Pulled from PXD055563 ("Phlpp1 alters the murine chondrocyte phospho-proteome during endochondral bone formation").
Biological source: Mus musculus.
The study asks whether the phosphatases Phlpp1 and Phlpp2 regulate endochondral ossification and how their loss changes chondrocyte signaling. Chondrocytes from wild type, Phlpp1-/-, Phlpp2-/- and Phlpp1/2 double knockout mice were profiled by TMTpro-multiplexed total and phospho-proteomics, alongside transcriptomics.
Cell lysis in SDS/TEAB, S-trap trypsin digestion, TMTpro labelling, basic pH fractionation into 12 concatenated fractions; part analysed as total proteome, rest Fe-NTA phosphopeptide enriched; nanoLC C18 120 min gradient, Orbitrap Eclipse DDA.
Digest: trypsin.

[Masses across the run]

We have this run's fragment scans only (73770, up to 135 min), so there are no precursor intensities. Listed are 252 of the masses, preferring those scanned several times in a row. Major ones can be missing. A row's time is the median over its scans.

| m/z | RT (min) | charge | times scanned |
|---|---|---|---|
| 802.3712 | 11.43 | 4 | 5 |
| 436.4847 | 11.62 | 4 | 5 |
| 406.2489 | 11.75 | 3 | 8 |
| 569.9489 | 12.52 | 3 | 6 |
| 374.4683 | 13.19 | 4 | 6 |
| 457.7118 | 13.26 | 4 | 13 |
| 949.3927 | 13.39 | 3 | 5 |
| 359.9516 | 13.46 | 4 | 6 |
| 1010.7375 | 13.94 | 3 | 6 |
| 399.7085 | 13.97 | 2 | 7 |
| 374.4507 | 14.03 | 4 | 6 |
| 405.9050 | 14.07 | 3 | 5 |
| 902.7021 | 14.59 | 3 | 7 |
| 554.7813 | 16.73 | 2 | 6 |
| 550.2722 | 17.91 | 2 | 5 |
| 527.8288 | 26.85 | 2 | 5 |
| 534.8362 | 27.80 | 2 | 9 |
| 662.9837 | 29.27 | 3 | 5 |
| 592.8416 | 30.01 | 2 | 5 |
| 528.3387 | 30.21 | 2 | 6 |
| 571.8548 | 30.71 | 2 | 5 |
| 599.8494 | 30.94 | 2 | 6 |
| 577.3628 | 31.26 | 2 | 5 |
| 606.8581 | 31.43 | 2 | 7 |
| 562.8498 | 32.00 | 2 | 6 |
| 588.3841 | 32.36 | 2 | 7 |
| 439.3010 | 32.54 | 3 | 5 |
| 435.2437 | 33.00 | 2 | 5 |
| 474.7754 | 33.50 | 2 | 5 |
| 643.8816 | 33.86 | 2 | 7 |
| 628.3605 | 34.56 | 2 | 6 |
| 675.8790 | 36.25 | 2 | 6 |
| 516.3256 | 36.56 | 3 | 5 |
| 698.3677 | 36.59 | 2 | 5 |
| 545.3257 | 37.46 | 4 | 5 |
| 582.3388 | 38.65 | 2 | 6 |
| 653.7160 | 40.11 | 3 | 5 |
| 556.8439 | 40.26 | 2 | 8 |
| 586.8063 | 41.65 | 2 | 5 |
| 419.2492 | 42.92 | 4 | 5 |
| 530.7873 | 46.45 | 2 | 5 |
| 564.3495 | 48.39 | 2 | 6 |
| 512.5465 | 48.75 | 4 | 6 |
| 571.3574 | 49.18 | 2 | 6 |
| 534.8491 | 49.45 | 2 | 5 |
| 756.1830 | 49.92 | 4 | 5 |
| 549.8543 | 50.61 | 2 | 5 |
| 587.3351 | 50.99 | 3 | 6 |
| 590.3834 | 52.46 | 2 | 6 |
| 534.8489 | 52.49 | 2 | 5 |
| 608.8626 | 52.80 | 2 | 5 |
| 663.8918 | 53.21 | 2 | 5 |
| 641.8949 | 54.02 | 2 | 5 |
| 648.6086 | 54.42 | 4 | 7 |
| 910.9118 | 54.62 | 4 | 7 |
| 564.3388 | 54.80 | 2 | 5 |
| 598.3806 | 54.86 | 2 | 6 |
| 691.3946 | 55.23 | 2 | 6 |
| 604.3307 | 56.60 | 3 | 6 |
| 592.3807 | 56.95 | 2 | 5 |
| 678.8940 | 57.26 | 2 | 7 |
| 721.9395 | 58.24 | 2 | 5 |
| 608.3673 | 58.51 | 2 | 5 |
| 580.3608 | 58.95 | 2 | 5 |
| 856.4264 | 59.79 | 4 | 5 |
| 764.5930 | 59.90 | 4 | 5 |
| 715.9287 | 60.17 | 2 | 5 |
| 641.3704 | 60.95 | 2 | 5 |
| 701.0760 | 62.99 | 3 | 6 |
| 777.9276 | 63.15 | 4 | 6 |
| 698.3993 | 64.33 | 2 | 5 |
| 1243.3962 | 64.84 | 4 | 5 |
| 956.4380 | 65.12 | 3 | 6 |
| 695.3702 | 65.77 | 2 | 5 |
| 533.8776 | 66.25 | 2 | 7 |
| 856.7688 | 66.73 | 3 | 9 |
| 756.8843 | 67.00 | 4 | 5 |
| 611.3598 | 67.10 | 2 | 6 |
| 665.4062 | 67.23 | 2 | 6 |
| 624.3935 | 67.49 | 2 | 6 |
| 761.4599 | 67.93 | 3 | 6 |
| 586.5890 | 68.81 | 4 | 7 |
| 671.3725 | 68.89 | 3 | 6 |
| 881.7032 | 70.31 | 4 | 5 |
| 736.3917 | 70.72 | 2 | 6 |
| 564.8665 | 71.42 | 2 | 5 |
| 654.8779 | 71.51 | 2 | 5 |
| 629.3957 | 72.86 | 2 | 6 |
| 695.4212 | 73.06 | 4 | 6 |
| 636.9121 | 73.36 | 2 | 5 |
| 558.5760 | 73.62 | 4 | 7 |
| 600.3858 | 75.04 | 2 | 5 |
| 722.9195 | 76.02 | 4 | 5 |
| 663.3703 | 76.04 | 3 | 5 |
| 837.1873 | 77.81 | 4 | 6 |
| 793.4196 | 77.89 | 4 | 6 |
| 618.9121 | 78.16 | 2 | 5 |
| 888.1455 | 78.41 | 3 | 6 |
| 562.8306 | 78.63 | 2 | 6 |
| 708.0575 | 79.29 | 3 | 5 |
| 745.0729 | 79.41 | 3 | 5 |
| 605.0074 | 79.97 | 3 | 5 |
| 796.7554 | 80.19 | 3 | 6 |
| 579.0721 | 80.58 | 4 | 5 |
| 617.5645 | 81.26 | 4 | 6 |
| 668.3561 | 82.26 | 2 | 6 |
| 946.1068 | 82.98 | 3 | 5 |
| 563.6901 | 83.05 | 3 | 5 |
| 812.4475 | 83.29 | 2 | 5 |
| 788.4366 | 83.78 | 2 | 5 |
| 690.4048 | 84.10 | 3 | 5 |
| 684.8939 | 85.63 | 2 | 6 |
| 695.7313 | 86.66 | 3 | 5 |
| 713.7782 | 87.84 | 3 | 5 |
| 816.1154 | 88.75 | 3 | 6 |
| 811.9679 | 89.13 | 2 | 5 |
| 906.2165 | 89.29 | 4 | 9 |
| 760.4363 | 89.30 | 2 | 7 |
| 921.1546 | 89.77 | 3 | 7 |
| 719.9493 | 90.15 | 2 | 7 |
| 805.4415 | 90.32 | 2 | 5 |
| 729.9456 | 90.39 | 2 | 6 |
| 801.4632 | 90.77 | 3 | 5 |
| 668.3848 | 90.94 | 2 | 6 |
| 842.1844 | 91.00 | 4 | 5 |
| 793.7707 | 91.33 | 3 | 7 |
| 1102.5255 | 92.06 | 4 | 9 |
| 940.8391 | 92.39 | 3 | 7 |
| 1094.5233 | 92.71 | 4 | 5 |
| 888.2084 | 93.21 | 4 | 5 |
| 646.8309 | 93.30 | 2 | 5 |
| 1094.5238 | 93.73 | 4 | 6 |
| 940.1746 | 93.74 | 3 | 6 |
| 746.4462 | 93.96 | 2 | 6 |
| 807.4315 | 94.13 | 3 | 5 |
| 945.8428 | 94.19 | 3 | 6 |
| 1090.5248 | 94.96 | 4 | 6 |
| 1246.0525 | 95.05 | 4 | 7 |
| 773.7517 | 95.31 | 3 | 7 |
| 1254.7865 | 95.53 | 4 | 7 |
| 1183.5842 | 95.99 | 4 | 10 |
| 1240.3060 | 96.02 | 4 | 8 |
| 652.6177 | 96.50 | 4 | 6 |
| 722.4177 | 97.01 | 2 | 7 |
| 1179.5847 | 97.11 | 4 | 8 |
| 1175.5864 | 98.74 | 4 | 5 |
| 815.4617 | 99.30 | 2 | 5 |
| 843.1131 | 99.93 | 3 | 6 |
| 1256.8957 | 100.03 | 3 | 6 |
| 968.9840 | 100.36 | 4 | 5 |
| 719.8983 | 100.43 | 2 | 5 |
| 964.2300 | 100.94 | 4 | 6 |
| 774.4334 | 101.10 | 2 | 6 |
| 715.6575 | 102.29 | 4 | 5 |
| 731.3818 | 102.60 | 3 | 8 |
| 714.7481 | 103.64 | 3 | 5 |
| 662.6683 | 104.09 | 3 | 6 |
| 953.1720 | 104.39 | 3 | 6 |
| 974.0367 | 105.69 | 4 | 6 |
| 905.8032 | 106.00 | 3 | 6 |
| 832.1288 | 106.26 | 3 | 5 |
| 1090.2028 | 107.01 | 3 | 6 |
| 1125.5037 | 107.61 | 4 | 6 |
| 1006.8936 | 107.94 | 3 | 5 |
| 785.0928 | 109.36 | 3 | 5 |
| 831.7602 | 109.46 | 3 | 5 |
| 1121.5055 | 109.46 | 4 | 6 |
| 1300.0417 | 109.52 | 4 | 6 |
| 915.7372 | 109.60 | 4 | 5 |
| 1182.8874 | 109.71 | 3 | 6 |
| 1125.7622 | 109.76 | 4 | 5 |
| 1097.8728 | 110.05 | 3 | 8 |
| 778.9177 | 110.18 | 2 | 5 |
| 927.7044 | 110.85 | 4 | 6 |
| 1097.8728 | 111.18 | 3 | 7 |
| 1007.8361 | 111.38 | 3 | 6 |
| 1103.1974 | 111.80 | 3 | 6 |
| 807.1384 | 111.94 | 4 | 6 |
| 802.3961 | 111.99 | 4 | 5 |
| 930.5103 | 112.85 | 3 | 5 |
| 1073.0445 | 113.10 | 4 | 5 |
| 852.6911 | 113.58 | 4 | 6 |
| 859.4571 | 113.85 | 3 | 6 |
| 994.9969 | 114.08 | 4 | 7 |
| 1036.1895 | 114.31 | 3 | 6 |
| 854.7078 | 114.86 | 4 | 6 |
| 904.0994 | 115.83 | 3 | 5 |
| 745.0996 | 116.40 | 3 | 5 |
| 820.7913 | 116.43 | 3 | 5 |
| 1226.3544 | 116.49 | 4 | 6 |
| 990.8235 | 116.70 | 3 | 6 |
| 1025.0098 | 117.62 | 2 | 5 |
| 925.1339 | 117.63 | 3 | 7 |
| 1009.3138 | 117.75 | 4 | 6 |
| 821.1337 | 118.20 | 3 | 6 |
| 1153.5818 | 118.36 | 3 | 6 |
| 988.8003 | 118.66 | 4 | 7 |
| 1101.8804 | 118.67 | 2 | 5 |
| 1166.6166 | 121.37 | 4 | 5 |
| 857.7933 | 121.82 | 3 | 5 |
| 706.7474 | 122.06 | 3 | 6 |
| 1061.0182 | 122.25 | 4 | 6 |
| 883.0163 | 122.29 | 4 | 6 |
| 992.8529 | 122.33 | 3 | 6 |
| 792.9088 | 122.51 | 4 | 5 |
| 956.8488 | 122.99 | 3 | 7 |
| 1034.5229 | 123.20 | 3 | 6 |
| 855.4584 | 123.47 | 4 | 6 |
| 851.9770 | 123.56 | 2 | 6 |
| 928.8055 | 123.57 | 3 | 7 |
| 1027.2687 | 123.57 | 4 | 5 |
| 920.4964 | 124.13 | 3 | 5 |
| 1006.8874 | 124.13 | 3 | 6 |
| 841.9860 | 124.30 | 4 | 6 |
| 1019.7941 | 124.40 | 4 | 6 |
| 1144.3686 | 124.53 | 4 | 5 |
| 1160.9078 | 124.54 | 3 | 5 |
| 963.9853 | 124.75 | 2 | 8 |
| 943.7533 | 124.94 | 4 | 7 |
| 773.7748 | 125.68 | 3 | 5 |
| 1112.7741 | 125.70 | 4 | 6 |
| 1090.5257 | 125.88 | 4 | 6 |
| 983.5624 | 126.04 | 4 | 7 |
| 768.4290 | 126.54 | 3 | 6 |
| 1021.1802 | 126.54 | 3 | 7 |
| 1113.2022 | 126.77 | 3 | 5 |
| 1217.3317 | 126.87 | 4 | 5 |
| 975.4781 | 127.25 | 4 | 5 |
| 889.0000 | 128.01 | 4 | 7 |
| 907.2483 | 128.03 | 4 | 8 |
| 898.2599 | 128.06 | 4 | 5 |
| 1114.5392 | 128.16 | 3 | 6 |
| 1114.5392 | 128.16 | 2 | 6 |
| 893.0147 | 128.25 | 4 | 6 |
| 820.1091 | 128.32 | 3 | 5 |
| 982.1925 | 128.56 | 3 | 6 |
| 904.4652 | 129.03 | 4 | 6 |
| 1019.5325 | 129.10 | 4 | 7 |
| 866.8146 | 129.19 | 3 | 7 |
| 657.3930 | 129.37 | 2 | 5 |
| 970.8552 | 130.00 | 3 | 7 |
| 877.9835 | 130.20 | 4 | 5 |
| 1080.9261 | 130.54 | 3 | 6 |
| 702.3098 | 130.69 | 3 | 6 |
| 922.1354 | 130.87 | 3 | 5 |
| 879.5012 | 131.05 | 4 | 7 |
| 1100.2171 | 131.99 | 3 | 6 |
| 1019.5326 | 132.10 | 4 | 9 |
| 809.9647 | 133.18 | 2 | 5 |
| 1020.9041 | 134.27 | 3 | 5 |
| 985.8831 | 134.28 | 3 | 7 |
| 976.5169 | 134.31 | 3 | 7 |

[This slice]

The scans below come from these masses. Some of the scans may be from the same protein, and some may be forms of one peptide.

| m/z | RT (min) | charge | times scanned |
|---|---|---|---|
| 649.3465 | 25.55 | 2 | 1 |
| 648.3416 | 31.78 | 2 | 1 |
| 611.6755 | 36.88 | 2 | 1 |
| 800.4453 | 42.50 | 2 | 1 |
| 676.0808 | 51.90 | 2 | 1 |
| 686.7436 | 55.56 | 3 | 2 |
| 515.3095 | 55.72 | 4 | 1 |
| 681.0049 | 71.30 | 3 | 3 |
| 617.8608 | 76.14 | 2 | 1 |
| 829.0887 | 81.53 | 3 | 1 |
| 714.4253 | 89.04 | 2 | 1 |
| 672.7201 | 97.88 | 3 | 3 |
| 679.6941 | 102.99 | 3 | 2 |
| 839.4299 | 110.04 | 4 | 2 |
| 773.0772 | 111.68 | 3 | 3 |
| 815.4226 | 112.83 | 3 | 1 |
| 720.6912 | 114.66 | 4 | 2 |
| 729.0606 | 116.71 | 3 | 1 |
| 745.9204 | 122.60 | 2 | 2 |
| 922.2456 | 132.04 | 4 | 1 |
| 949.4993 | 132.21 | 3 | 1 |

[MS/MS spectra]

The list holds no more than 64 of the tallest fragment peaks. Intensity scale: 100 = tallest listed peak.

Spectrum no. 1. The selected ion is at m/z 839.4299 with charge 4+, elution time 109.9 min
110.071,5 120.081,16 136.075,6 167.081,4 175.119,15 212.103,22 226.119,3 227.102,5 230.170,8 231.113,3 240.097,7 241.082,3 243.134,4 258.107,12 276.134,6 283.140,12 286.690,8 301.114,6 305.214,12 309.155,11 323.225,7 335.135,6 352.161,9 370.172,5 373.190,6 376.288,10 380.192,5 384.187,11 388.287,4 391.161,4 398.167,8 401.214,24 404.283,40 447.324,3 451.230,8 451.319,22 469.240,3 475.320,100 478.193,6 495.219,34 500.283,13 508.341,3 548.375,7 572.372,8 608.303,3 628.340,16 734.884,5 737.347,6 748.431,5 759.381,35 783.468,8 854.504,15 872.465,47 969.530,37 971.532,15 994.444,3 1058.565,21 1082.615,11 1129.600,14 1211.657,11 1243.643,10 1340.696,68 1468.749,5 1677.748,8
Interpreted peaks: y1 175.119, y3 401.214, y4 500.283, y5 628.340, y6 759.381, y6 2+ 380.192, y7 872.465, y8 971.532, y9 1058.565, y10 1129.600, y11 1243.643, y12 1340.696, b1 404.283, b2 475.320, b3 572.372, b5 783.468, b6 854.504, b7 969.530, b8 1082.615, b9 1211.657, b11 1468.749, y3-NH3 384.187, a1 376.288, a2 447.324, int(PN) 212.103, int(PE) 227.102, int(EQ-H2O) 240.097, int(LE) 243.134, int(EQ) 258.107, int(FQ) 276.134, int(PNA) 283.140, int(NAD) 301.114, int(PPN) 309.155, int(PNAS) 370.172, int(IMQ) 373.190, int(FQD) 391.161, int(PNAD) 398.167, int(PNASV) 469.240, int(PPNAD) 495.219, int(PPNADL) 608.303, Imm-F 120.081, tag ion 305.214
Rank 1: [TMTpro]-VAPPNADLEQEFQDGVPNASVIMQVPER (0.99)
From: Mitochondrial fission factor (Mff, Q6PCP5)

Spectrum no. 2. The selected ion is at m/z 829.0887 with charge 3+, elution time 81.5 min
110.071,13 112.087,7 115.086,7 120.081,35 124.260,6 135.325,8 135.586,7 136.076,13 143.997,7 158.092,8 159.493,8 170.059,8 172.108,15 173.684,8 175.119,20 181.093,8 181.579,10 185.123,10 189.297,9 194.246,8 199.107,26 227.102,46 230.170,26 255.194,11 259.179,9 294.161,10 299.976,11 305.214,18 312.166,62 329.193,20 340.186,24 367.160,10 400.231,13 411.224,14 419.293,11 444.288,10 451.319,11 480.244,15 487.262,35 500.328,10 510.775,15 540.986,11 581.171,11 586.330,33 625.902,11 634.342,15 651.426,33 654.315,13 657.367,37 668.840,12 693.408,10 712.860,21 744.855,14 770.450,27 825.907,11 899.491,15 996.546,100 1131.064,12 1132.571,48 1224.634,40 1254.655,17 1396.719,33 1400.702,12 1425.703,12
Interpreted peaks: y1 175.119, y3 329.193, y4 400.231, y5 487.262, y6 586.330, y7 657.367, y8 770.450, y9 899.491, y10 996.546, b10 2+ 744.855, y1-NH3 158.092, y3-NH3 312.166, b8-CH4SO 1224.634, a3 651.426, int(PEL) 340.186, int(PELA) 411.224, Imm-R-NH3 112.087, Imm-F 120.081, tag ion 305.214
Rank 1: [TMTpro]-RAFM[Oxidation]EEFGAEPELAVSAPGR isolated at M+1 (0.99)
From: Galactokinase (Galk1, Q9R0N0)

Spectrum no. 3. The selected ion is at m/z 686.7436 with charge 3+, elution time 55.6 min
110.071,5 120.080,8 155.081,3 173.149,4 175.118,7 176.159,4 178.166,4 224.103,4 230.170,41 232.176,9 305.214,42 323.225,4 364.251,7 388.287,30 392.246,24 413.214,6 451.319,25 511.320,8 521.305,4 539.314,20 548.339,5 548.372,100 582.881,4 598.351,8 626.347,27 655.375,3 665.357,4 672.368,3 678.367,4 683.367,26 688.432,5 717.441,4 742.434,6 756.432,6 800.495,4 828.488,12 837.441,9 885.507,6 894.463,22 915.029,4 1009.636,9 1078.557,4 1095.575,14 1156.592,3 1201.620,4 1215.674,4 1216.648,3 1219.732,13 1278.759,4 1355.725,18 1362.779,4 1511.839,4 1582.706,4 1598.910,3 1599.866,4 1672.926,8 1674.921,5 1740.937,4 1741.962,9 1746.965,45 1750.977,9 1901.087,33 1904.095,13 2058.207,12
Interpreted peaks: y1 451.319, y2 548.372, y5 2+ 582.881, y8 2+ 688.432, b1 392.246, b2 539.314, b3 626.347, b4 683.367, b6 837.441, b7 894.463, b2-H2O 521.305, b4-H2O 665.357, a1 364.251, a2 511.320, a3 598.351, a4 655.375, prec 2058.207, int(GP) 155.081, int(PGGPSK[TMTpro]) 828.488, Imm-F 120.080, tag ion 305.214
Rank 1: [TMTpro]-SFSGPGGPSK[TMTpro]PK[TMTpro] (0.99)
From: Tether containing UBX domain for GLUT4 (Aspscr1, Q8VBT9)

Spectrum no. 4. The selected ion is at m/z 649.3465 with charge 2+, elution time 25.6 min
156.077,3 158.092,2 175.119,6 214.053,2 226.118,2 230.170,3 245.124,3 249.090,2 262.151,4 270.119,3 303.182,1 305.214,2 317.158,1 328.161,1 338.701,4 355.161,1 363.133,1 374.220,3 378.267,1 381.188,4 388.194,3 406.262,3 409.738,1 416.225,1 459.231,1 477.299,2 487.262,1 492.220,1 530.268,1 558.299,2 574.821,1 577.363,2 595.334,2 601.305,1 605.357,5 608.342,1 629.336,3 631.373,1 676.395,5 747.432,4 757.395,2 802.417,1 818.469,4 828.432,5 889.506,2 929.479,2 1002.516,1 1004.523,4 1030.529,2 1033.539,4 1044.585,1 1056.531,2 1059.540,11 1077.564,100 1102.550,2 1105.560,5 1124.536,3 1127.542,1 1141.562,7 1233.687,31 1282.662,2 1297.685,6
Interpreted peaks: y1 175.119, y2 262.151, b1 406.262, b2 477.299, b3 605.357, b4 676.395, b5 747.432, b6 818.469, b7 889.506, y1-NH3 158.092, y2-NH3 245.124, y4-CH4SO 416.225, y5-CH4SO 487.262, y6-CH4SO 558.299, y7-CH4SO 629.336, y8-CH4SO 757.395, y9-CH4SO 828.432, b9-H2O 1105.560, a1 378.267, a3 577.363, prec 1297.685, tag ion 305.214
Rank 1: [TMTpro]-TAQAAAAM[Oxidation]SR (0.99)
From: Galactokinase (Galk1, Q9R0N0)

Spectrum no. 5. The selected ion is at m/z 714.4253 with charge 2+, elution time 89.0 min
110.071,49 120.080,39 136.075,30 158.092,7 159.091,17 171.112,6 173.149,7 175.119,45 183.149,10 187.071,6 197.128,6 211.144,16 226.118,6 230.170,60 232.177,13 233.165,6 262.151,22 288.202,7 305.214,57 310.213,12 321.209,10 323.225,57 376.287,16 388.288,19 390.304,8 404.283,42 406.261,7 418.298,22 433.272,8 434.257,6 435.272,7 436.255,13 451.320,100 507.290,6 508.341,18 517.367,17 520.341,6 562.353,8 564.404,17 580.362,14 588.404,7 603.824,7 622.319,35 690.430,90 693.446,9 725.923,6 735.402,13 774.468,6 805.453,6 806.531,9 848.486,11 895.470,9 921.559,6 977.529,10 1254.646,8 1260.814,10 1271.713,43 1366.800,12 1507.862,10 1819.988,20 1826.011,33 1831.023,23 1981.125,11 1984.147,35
Interpreted peaks: y1 451.320, y2 580.362, y3 693.446, y4 806.531, y5 921.559, b1 436.255, b2 507.290, b3 622.319, b4 735.402, b5 848.486, b6 977.529, y2-H2O 562.353, tag ion 305.214
Rank 1: [TMTpro]-MADILEK[TMTpro] (0.99)
From: GRAM domain-containing protein 4 (Gramd4, Q8CB44)

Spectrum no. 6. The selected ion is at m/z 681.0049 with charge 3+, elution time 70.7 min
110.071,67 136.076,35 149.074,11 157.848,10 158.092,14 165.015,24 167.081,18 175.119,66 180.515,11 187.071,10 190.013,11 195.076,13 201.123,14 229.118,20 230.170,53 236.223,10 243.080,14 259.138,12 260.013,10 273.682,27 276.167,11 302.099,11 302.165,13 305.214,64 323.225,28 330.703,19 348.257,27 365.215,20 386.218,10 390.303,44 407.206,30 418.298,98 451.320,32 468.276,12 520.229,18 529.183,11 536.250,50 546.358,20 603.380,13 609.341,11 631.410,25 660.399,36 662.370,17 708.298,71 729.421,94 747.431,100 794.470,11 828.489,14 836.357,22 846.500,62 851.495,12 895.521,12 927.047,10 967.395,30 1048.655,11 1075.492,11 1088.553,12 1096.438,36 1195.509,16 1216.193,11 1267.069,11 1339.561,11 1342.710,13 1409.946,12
Interpreted peaks: y1 175.119, y2 276.167, y3 407.206, y4 536.250, y6 708.298, y7 836.357, y8 967.395, y9 1096.438, y10 1195.509, b1 418.298, b2 546.358, b3 603.380, b4 660.399, b5 747.431, b6 846.500, y1-NH3 158.092, y2-NH3 259.138, b5-H2O 729.421, b6-H2O 828.489, a1 390.303, int(VE-CO) 201.123, int(VE) 229.118, int(GDE) 302.099, tag ion 305.214
Rank 1: [TMTpro]-IQGGSVVEMQGDEMTR (0.99)
From: Isocitrate dehydrogenase [NADP] cytoplasmic (Idh1, O88844)

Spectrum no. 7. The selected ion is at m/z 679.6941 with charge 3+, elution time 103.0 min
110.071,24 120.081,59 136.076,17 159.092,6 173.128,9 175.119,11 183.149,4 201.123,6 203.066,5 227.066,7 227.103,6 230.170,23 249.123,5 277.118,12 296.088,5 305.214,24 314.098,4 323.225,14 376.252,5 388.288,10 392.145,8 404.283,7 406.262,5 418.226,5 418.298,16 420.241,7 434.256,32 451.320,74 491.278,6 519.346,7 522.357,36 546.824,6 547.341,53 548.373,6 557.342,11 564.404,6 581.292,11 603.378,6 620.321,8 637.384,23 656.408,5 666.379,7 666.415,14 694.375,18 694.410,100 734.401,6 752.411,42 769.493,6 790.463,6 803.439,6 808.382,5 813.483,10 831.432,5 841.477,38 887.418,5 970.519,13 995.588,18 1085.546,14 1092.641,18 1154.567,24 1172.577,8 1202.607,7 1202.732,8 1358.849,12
Interpreted peaks: y1 451.320, y2 522.357, y3 637.384, y4 752.411, b1 434.256, b2 547.341, b3 694.410, b4 841.477, b5 970.519, b6 1085.546, b7 1172.577, y4-H2O 734.401, b7-H2O 1154.567, a1 406.262, a2 519.346, a3 666.415, a4 813.483, int(SI-CO) 173.128, int(SI) 201.123, int(DS) 203.066, int(FE-CO) 249.123, int(FE) 277.118, int(FED) 392.145, Imm-F 120.081, tag ion 305.214
Rank 1: [TMTpro]-ELFFEDSIDDAK[TMTpro] (0.99)
From: CCR4-NOT transcription complex subunit 8 (Cnot8, Q9D8X5)

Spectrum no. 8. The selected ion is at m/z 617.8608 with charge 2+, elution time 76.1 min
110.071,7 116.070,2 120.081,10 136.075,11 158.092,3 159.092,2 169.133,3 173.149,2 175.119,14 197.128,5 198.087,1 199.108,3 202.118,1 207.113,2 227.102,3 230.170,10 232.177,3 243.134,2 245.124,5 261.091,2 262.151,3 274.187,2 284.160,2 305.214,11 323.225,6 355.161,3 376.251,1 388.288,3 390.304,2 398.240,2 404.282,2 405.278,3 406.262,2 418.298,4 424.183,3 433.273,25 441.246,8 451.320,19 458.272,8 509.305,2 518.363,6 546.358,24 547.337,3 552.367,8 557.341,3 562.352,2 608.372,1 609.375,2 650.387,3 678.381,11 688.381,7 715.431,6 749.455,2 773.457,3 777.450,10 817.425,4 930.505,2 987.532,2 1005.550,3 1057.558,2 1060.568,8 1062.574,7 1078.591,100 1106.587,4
Interpreted peaks: y1 175.119, y2 262.151, y4 458.272, y5 557.341, y6 688.381, y7 817.425, b1 418.298, b2 547.337, b3 678.381, b4 777.450, y1-NH3 158.092, y2-NH3 245.124, y4-NH3 441.246, a1 390.304, a3 650.387, a4 749.455, int(PVS) 284.160, tag ion 305.214
Rank 1: [TMTpro]-LEMVPVSR (0.99)
From: Tether containing UBX domain for GLUT4 (Aspscr1, Q8VBT9)

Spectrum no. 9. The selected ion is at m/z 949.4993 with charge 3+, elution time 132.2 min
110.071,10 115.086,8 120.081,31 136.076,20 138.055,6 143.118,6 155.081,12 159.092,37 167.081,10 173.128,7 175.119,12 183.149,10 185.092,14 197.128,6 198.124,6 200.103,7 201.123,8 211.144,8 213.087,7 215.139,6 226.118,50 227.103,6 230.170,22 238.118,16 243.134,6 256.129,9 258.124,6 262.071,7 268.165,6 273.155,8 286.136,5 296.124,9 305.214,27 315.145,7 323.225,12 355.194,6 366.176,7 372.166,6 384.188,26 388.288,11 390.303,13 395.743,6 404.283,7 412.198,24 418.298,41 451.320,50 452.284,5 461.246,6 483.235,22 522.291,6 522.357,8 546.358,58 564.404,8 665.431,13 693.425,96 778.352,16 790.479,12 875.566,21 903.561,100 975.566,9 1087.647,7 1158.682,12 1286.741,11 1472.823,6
Interpreted peaks: y2 296.124, y6 778.352, b1 418.298, b2 546.358, b3 693.425, b4 790.479, b5 903.561, b7 1087.647, b8 1158.682, b9 1286.741, b10 1472.823, a1 390.303, a3 665.431, a5 875.566, int(PG) 155.081, int(PS-H2O) 167.081, int(SL-CO) 173.128, int(PL-CO) 183.149, int(PS) 185.092, int(PQ-CO) 198.124, int(AQ) 200.103, int(SL) 201.123, int(PL) 211.144, int(LE-CO) 215.139, int(PQ) 226.118, int(EP) 227.103, int(PSA-H2O) 238.118, int(LE) 243.134, int(PSA) 256.129, int(WA) 258.124, int(PGI) 268.165, int(QW) 315.145, int(WAN) 372.166, int(PSAQ) 384.188, int(PQW) 412.198, int(PQWA) 483.235, Imm-F 120.081, Imm-Y 136.076, Imm-W 159.092, tag ion 305.214
Rank 1: [TMTpro]-LQFPLPSAQWSLEPGIPQWANY (0.99)
From: Galactokinase (Galk1, Q9R0N0)

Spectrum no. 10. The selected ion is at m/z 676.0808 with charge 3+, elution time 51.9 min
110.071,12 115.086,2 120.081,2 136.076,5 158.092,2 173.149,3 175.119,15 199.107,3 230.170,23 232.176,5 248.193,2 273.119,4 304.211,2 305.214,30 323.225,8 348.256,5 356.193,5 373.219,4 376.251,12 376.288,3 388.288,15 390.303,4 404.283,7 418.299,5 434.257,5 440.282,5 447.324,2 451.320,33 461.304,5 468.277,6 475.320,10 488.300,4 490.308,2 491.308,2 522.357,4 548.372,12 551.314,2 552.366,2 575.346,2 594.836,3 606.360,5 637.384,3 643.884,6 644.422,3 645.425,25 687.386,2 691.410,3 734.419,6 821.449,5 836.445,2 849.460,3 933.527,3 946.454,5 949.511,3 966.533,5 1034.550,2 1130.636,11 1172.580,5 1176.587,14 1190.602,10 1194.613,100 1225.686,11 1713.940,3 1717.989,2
Interpreted peaks: y1 451.320, y2 548.372, y3 645.425, b1 376.251, b2 475.320, b3 606.360, b4 734.419, b5 821.449, b6 949.511, b7 2+ 691.410, a1 348.256, a2 447.324, tag ion 305.214
Rank 1: [TMTpro]-AVMQSQK[TMTpro]PPK[TMTpro] (0.99)
From: Structural maintenance of chromosomes protein 6 (Smc6, Q924W5)

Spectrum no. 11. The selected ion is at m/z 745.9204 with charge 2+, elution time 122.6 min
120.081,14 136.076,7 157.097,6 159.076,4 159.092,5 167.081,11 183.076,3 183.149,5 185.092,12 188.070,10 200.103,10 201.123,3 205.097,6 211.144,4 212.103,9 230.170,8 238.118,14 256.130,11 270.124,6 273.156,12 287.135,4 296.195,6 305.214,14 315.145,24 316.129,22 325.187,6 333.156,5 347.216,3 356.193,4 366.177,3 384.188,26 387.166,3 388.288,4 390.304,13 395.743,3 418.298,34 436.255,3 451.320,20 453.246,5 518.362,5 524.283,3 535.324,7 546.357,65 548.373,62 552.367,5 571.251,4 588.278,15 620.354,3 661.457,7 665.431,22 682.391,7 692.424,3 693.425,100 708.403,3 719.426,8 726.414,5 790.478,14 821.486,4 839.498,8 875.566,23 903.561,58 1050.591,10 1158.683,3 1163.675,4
Against scan 9, this peptide measures about 1355.65 Da lighter. Recurring here: scan 9's b1, b2, b3, b4, b5 and b8.
Interpreted peaks: y1 205.097, y2 333.156, y5 588.278, b1 418.298, b2 546.357, b3 693.425, b4 790.478, b5 903.561, b8 1158.683, y2-H2O 315.145, y2-NH3 316.129, y3-NH3 387.166, y5-NH3 571.251, a1 390.304, a2 518.362, a3 665.431, a5 875.566, int(PS-CO) 157.097, int(SA) 159.076, int(PS-H2O) 167.081, int(PL-CO) 183.149, int(PS) 185.092, int(AQ) 200.103, int(PL) 211.144, int(PSA-H2O) 238.118, int(PSA) 256.130, int(SAQ) 287.135, int(PSAQ) 384.188, Imm-F 120.081, Imm-W 159.092, tag ion 305.214
Rank 1: [TMTpro]-LQFPLPSAQW (0.99)
From: Galactokinase (Galk1, Q9R0N0)

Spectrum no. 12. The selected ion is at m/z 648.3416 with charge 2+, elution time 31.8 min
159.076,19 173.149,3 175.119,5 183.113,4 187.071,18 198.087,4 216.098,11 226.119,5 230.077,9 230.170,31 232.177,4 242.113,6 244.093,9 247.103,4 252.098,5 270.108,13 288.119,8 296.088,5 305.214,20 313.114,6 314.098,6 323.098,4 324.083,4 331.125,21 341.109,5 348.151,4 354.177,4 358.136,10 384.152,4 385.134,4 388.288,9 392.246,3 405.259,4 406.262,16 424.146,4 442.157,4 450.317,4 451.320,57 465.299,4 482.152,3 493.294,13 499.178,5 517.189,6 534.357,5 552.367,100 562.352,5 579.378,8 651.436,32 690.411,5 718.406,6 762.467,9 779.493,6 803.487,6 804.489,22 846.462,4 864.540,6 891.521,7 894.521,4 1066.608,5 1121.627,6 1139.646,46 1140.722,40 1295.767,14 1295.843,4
Interpreted peaks: y1 451.320, y2 552.367, y3 651.436, y4 779.493, y5 894.521, b2 187.071, b3 288.119, b5 517.189, y2-H2O 534.357, y4-NH3 762.467, b3-H2O 270.108, b4-H2O 384.152, b4-NH3 385.134, b5-H2O 499.178, a2 159.076, int(TND-H2O) 313.114, int(TND) 331.125, int(NDQ) 358.136, tag ion 305.214
Rank 1: DATNDQVTK[TMTpro] (0.99)
From: Isocitrate dehydrogenase [NADP] cytoplasmic (Idh1, O88844)

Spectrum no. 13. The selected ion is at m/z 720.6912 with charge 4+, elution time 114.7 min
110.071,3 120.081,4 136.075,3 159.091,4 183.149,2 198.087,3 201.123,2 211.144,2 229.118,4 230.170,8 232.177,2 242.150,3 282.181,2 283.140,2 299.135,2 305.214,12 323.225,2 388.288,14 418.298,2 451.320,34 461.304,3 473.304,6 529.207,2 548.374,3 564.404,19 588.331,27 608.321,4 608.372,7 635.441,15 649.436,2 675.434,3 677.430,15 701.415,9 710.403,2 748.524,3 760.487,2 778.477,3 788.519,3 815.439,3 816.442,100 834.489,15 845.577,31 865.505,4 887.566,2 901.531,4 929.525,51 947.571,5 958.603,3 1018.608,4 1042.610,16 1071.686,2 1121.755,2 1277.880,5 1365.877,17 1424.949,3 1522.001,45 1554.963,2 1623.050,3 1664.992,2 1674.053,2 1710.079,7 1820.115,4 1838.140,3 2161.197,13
Interpreted peaks: y1 451.320, y2 564.404, y3 635.441, y4 748.524, y5 845.577, y6 1277.880, y7 1424.949, y8 1522.001, y9 1623.050, y10 1710.079, y11 1838.140, b2 473.304, b3 588.331, b4 701.415, b5 816.442, b6 929.525, b7 1042.610, y11-H2O 1820.115, a6 901.531, int(PL-CO) 183.149, int(DL-CO) 201.123, int(PL) 211.144, int(DL) 229.118, int(IQ) 242.150, int(PLA) 282.181, int(PFK[TMTpro]) 677.430, int(TPFK[TMTpro]) 778.477, int(PFK[TMTpro]PL) 887.566, int(PFK[TMTpro]PLA) 958.603, Imm-F 120.081, tag ion 305.214
Rank 1: [TMTpro]-PADLDLIQSTPFK[TMTpro]PLALK[TMTpro] (0.99)
From: Mitochondrial fission factor (Mff, Q6PCP5)

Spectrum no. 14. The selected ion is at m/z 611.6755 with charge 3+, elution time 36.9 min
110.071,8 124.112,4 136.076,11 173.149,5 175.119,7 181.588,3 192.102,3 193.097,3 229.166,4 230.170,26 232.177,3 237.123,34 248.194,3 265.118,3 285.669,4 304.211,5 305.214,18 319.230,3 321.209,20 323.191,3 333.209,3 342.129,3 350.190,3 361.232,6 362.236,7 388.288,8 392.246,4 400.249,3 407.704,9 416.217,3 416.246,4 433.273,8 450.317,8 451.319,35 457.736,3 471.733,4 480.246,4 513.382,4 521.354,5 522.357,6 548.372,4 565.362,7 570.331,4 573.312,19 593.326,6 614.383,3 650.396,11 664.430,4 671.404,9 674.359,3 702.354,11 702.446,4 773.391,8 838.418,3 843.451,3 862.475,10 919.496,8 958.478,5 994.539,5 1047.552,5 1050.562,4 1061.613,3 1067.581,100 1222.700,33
Interpreted peaks: y1 451.319, y2 565.362, y3 664.430, b1 433.273, b2 570.331, b2 2+ 285.669, b3 2+ 350.190, b4 2+ 407.704, b5 2+ 471.733, Imm-H 110.071, tag ion 305.214
Rank 1: [TMTpro]-QHEDQQVVNK[TMTpro] (0.99)
From: Erbin (Erbin, Q80TH2)

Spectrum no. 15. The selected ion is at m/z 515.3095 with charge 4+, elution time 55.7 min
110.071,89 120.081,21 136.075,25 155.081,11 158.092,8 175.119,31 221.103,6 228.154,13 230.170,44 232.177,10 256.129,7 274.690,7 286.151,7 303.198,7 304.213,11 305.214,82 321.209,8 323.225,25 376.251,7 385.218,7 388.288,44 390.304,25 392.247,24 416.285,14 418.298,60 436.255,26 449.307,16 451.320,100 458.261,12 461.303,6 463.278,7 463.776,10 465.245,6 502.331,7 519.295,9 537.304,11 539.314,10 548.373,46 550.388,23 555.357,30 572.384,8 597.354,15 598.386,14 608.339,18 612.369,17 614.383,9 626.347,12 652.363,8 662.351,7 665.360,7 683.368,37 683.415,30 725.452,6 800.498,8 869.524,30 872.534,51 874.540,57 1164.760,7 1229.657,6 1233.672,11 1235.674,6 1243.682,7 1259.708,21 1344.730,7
The same neutral mass as scan 3, at another charge and at about the same time. The peaks in common include scan 3's b1, b2, b3, b4, y1 and y2.
Interpreted peaks: y1 451.320, y2 548.373, y2 2+ 274.690, y5 1164.760, b1 392.247, b2 539.314, b3 626.347, b4 683.368, b3-H2O 608.339, b4-H2O 665.360, Imm-F 120.081, tag ion 305.214
Rank 1: [TMTpro]-SFSGPGGPSK[TMTpro]PK[TMTpro] (0.99)
From: Tether containing UBX domain for GLUT4 (Aspscr1, Q8VBT9)

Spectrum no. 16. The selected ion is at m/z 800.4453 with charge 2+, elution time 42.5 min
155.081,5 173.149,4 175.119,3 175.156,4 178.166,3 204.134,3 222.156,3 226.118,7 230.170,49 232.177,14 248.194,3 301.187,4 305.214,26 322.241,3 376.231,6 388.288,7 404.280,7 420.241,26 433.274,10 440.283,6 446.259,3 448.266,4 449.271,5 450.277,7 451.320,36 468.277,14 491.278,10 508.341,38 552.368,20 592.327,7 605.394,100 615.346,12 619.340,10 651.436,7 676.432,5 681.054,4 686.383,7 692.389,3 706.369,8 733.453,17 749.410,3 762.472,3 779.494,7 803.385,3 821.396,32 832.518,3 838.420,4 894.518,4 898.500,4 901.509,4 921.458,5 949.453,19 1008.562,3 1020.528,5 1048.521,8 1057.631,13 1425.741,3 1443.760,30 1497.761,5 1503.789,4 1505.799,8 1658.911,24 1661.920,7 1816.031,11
Against scan 12, this peptide measures about 304.21 Da heavier. The peaks in common include that scan's y1, y2, y3, y4 and y5. Moved by the same mass: that scan's b2 to 491.278, b3 to 592.327, b5 to 821.396.
Interpreted peaks: y1 451.320, y2 552.368, y3 651.436, y4 779.494, y5 894.518, y6 1008.562, b1 420.241, b2 491.278, b3 592.327, b4 706.369, b5 821.396, b6 949.453, b7 1048.521, y4-NH3 762.472, b5-H2O 803.385, a6 921.458, a7 1020.528, tag ion 305.214
Rank 1: [TMTpro]-DATNDQVTK[TMTpro] (0.99)
From: Isocitrate dehydrogenase [NADP] cytoplasmic (Idh1, O88844)

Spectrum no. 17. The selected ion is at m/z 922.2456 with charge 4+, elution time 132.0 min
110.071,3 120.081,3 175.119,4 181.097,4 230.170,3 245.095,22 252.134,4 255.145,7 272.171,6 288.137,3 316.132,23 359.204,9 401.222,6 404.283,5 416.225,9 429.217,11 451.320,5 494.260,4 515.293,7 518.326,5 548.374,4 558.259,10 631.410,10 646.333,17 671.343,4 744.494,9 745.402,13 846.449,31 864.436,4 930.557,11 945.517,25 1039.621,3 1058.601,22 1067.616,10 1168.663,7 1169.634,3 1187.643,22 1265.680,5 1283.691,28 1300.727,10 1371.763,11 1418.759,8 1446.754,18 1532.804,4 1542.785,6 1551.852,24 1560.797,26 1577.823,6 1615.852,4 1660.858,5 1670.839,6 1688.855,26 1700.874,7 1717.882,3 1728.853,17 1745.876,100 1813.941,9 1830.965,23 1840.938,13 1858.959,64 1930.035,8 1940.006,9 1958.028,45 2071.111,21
Interpreted peaks: y1 175.119, y2 272.171, y3 359.204, y4 416.225, y5 515.293, y6 646.333, y7 745.402, y8 846.449, y9 945.517, y10 1058.601, y11 1187.643, y12 1300.727, y13 1371.763, y15 1615.852, b1 404.283, b2 518.326, b3 631.410, b4 744.494, b6 930.557, b7 1067.616, b8 1168.663, b9 1283.691, b10 1446.754, b11 1560.797, b12 1688.855, b13 1745.876, b14 1858.959, b15 1958.028, b16 2071.111, y2-NH3 255.145, y11-H2O 1169.634, y15-CH4SO 1551.852, b9-H2O 1265.680, b11-H2O 1542.785, b12-H2O 1670.839, b13-NH3 1728.853, b13-H2O 2+ 864.436, b14-H2O 1840.938, b15-H2O 1940.006, b26-NH3 2+ 1577.823, a7 1039.621, a10 1418.759, a11 1532.804, a12 1660.858, a13 1717.882, a14 1830.965, a15 1930.035, int(PM[Oxidation]) 245.095, int(MVG) 288.137, int(PM[Oxidation]A) 316.132, int(LPM[Oxidation]A) 429.217, int(PM[Oxidation]ALE) 558.259, int(PM[Oxidation]ALEL) 671.343, Imm-H 110.071
Rank 1: [TMTpro]-VNLIGEHTDYNQGLVLPM[Oxidation]ALELVTVMVGSPR (0.99)
From: Galactokinase (Galk1, Q9R0N0)

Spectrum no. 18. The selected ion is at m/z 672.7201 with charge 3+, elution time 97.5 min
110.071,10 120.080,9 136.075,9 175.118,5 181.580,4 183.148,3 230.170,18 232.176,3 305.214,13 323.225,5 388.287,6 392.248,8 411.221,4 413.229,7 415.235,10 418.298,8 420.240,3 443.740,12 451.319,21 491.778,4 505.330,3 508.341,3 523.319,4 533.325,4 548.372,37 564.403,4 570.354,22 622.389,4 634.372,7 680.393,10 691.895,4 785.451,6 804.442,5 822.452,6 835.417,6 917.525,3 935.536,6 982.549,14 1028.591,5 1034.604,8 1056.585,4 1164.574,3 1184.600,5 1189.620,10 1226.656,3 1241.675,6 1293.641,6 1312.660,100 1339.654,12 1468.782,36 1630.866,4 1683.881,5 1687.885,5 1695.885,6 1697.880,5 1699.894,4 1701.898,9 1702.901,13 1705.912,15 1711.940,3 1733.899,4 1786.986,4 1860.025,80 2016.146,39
Interpreted peaks: y1 451.319, y2 548.372, y6 982.549, y6 2+ 491.778, y10 2+ 691.895, b1 392.248, b2 505.330, b3 634.372, b5 822.452, b6 935.536, b7 1034.604, b11 1468.782, b5-H2O 804.442, b6-H2O 917.525, prec 2016.146, tag ion 305.214
Rank 1: [TMTpro]-SLETSLVPLSDPK[TMTpro] plus a sodium ion in place of a proton (+21.982 Da), site not determined (0.90)
From: Galactokinase (Galk1, Q9R0N0)

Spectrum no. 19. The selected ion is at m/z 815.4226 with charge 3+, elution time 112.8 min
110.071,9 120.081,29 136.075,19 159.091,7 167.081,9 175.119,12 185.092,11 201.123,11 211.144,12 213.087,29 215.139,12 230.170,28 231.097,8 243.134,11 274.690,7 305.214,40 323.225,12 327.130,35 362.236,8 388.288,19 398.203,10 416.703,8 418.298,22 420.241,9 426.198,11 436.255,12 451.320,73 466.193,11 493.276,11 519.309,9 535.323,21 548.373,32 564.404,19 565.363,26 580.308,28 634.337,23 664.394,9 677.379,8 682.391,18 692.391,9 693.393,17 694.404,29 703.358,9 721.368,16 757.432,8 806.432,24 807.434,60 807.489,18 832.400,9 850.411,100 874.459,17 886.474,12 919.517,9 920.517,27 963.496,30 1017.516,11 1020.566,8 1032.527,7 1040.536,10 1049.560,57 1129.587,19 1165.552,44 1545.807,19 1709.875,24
Interpreted peaks: y1 451.320, y2 565.363, y3 694.404, y4 807.489, b1 420.241, b2 519.309, b3 634.337, b4 721.368, b5 850.411, b6 963.496, b8 1165.552, y3-NH3 677.379, b4-H2O 703.358, b5-H2O 832.400, tag ion 305.214
Rank 1: [TMTpro]-DVDSEISDLETEIENK[TMTpro] (0.99)
From: Structural maintenance of chromosomes protein 6 (Smc6, Q924W5)

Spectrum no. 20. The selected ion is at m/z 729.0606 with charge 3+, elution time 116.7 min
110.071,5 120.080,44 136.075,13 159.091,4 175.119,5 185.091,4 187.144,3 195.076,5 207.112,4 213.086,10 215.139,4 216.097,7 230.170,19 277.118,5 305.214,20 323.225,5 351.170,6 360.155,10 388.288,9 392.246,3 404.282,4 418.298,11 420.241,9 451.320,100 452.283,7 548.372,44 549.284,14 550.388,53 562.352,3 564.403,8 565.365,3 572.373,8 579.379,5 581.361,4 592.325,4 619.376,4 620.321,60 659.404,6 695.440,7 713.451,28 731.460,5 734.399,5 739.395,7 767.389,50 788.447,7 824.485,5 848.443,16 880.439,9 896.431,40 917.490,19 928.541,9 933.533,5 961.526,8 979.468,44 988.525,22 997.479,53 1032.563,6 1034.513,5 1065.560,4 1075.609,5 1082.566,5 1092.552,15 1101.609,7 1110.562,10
Interpreted peaks: y1 451.320, y2 550.388, y3 713.451, y5 928.541, y6 1075.609, b1 420.241, b2 549.284, b3 620.321, b4 767.389, b5 896.431, b6 997.479, b7 1110.562, y3-H2O 695.440, y4-NH3 824.485, b6-H2O 979.468, b7-H2O 1092.552, a1 392.246, a3 592.325, a4 739.395, a7 1082.566, int(TI-CO) 187.144, int(TI) 215.139, int(SQ) 216.097, int(FE) 277.118, Imm-F 120.080, Imm-Y 136.075, tag ion 305.214
Rank 1: [TMTpro]-DEAFETIFSQYVK[TMTpro] (0.99)
From: GRAM domain-containing protein 4 (Gramd4, Q8CB44)

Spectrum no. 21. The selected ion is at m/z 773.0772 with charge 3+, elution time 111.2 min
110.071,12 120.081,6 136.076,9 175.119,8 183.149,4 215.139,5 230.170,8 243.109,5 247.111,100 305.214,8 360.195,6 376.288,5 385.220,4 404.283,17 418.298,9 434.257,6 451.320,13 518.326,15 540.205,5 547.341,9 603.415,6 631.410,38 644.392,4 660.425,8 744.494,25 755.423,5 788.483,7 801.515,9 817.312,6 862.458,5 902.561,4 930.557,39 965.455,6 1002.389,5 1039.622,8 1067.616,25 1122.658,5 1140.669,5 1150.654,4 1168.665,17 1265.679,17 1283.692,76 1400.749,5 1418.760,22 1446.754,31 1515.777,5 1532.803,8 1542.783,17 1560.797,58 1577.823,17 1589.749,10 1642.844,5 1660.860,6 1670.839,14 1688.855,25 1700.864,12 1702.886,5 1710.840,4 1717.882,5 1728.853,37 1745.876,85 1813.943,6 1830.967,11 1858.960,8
Compared with scan 17, this peptide measures about 1368.74 Da lighter. The peaks in common include that scan's b7, b8, b9, b10, b11, b12, b13 and b14. Moved by the same mass: scan 17's y15 to 247.111 (y2 here).
Interpreted peaks: y2 247.111, y3 360.195, b1 404.283, b2 518.326, b3 631.410, b4 744.494, b5 801.515, b6 930.557, b7 1067.616, b8 1168.665, b9 1283.692, b10 1446.754, b11 1560.797, b12 1688.855, b13 1745.876, b14 1858.960, b8-H2O 1150.654, b9-H2O 1265.679, b11-H2O 1542.783, b12-H2O 1670.839, b13-NH3 1728.853, a1 376.288, a3 603.415, a6 902.561, a7 1039.622, a8 1140.669, a10 1418.760, a11 1532.803, a12 1660.860, a13 1717.882, a14 1830.967, int(NQ) 243.109, Imm-H 110.071, Imm-Y 136.076, tag ion 305.214
Rank 1: [TMTpro]-VNLIGEHTDYNQGLVLPM (0.99)
From: Galactokinase (Galk1, Q9R0N0)

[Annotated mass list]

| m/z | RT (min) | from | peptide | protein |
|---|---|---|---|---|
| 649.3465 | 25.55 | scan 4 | [TMTpro]-TAQAAAAM[Oxidation]SR | Galk1 |
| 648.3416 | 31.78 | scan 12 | DATNDQVTK[TMTpro] | Idh1 |
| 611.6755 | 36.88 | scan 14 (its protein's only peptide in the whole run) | [TMTpro]-QHEDQQVVNK[TMTpro] | Erbin (rests on one peptide) |
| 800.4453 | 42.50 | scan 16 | [TMTpro]-DATNDQVTK[TMTpro] | Idh1 |
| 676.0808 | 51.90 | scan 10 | [TMTpro]-AVMQSQK[TMTpro]PPK[TMTpro] | Smc6 |
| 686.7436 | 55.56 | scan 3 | [TMTpro]-SFSGPGGPSK[TMTpro]PK[TMTpro] | Aspscr1 |
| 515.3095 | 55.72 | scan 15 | [TMTpro]-SFSGPGGPSK[TMTpro]PK[TMTpro] | Aspscr1 |
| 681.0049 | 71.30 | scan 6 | [TMTpro]-IQGGSVVEMQGDEMTR | Idh1 |
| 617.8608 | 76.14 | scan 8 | [TMTpro]-LEMVPVSR | Aspscr1 |
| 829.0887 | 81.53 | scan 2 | [TMTpro]-RAFM[Oxidation]EEFGAEPELAVSAPGR isolated at M+1 | Galk1 |
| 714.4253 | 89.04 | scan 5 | [TMTpro]-MADILEK[TMTpro] | Gramd4 |
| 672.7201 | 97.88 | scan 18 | [TMTpro]-SLETSLVPLSDPK[TMTpro] plus a sodium ion in place of a proton (+21.982 Da), site not determined | Galk1 |
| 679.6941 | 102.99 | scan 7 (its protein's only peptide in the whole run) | [TMTpro]-ELFFEDSIDDAK[TMTpro] | Cnot8 (rests on one peptide) |
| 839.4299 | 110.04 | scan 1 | [TMTpro]-VAPPNADLEQEFQDGVPNASVIMQVPER | Mff |
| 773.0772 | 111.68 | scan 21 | [TMTpro]-VNLIGEHTDYNQGLVLPM | Galk1 |
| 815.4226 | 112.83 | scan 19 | [TMTpro]-DVDSEISDLETEIENK[TMTpro] | Smc6 |
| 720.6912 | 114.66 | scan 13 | [TMTpro]-PADLDLIQSTPFK[TMTpro]PLALK[TMTpro] | Mff |
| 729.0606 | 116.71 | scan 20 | [TMTpro]-DEAFETIFSQYVK[TMTpro] | Gramd4 |
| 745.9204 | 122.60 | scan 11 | [TMTpro]-LQFPLPSAQW | Galk1 |
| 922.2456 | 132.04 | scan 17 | [TMTpro]-VNLIGEHTDYNQGLVLPM[Oxidation]ALELVTVMVGSPR | Galk1 |
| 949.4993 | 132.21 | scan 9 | [TMTpro]-LQFPLPSAQWSLEPGIPQWANY | Galk1 |

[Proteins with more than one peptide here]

- Scans 1 and 13: 2 peptides of Mitochondrial fission factor (Mff, Q6PCP5). These scans cover residues 29-56 and 71-88 of its 291 residues.
- Scans 2, 4, 9, 11, 17, 18 and 21: 7 peptides of Galactokinase (Galk1, Q9R0N0). These scans cover residues 18-68, 88-109, 205-217 and 288-297 of its 392 residues.
- Scans 3, 8 and 15: 2 peptides of Tether containing UBX domain for GLUT4 (Aspscr1, Q8VBT9). These scans cover residues 76-83 and 287-298 of its 550 residues.
- Scans 5 and 20: 2 peptides of GRAM domain-containing protein 4 (Gramd4, Q8CB44). These scans cover residues 371-377 and 610-622 of its 633 residues.
- Scans 6, 12 and 16: 2 peptides of Isocitrate dehydrogenase [NADP] cytoplasmic (Idh1, O88844). These scans cover residues 5-20 and 50-58 of its 414 residues.
- Scans 10 and 19: 2 peptides of Structural maintenance of chromosomes protein 6 (Smc6, Q924W5). These scans cover residues 628-637 and 669-684 of its 1097 residues.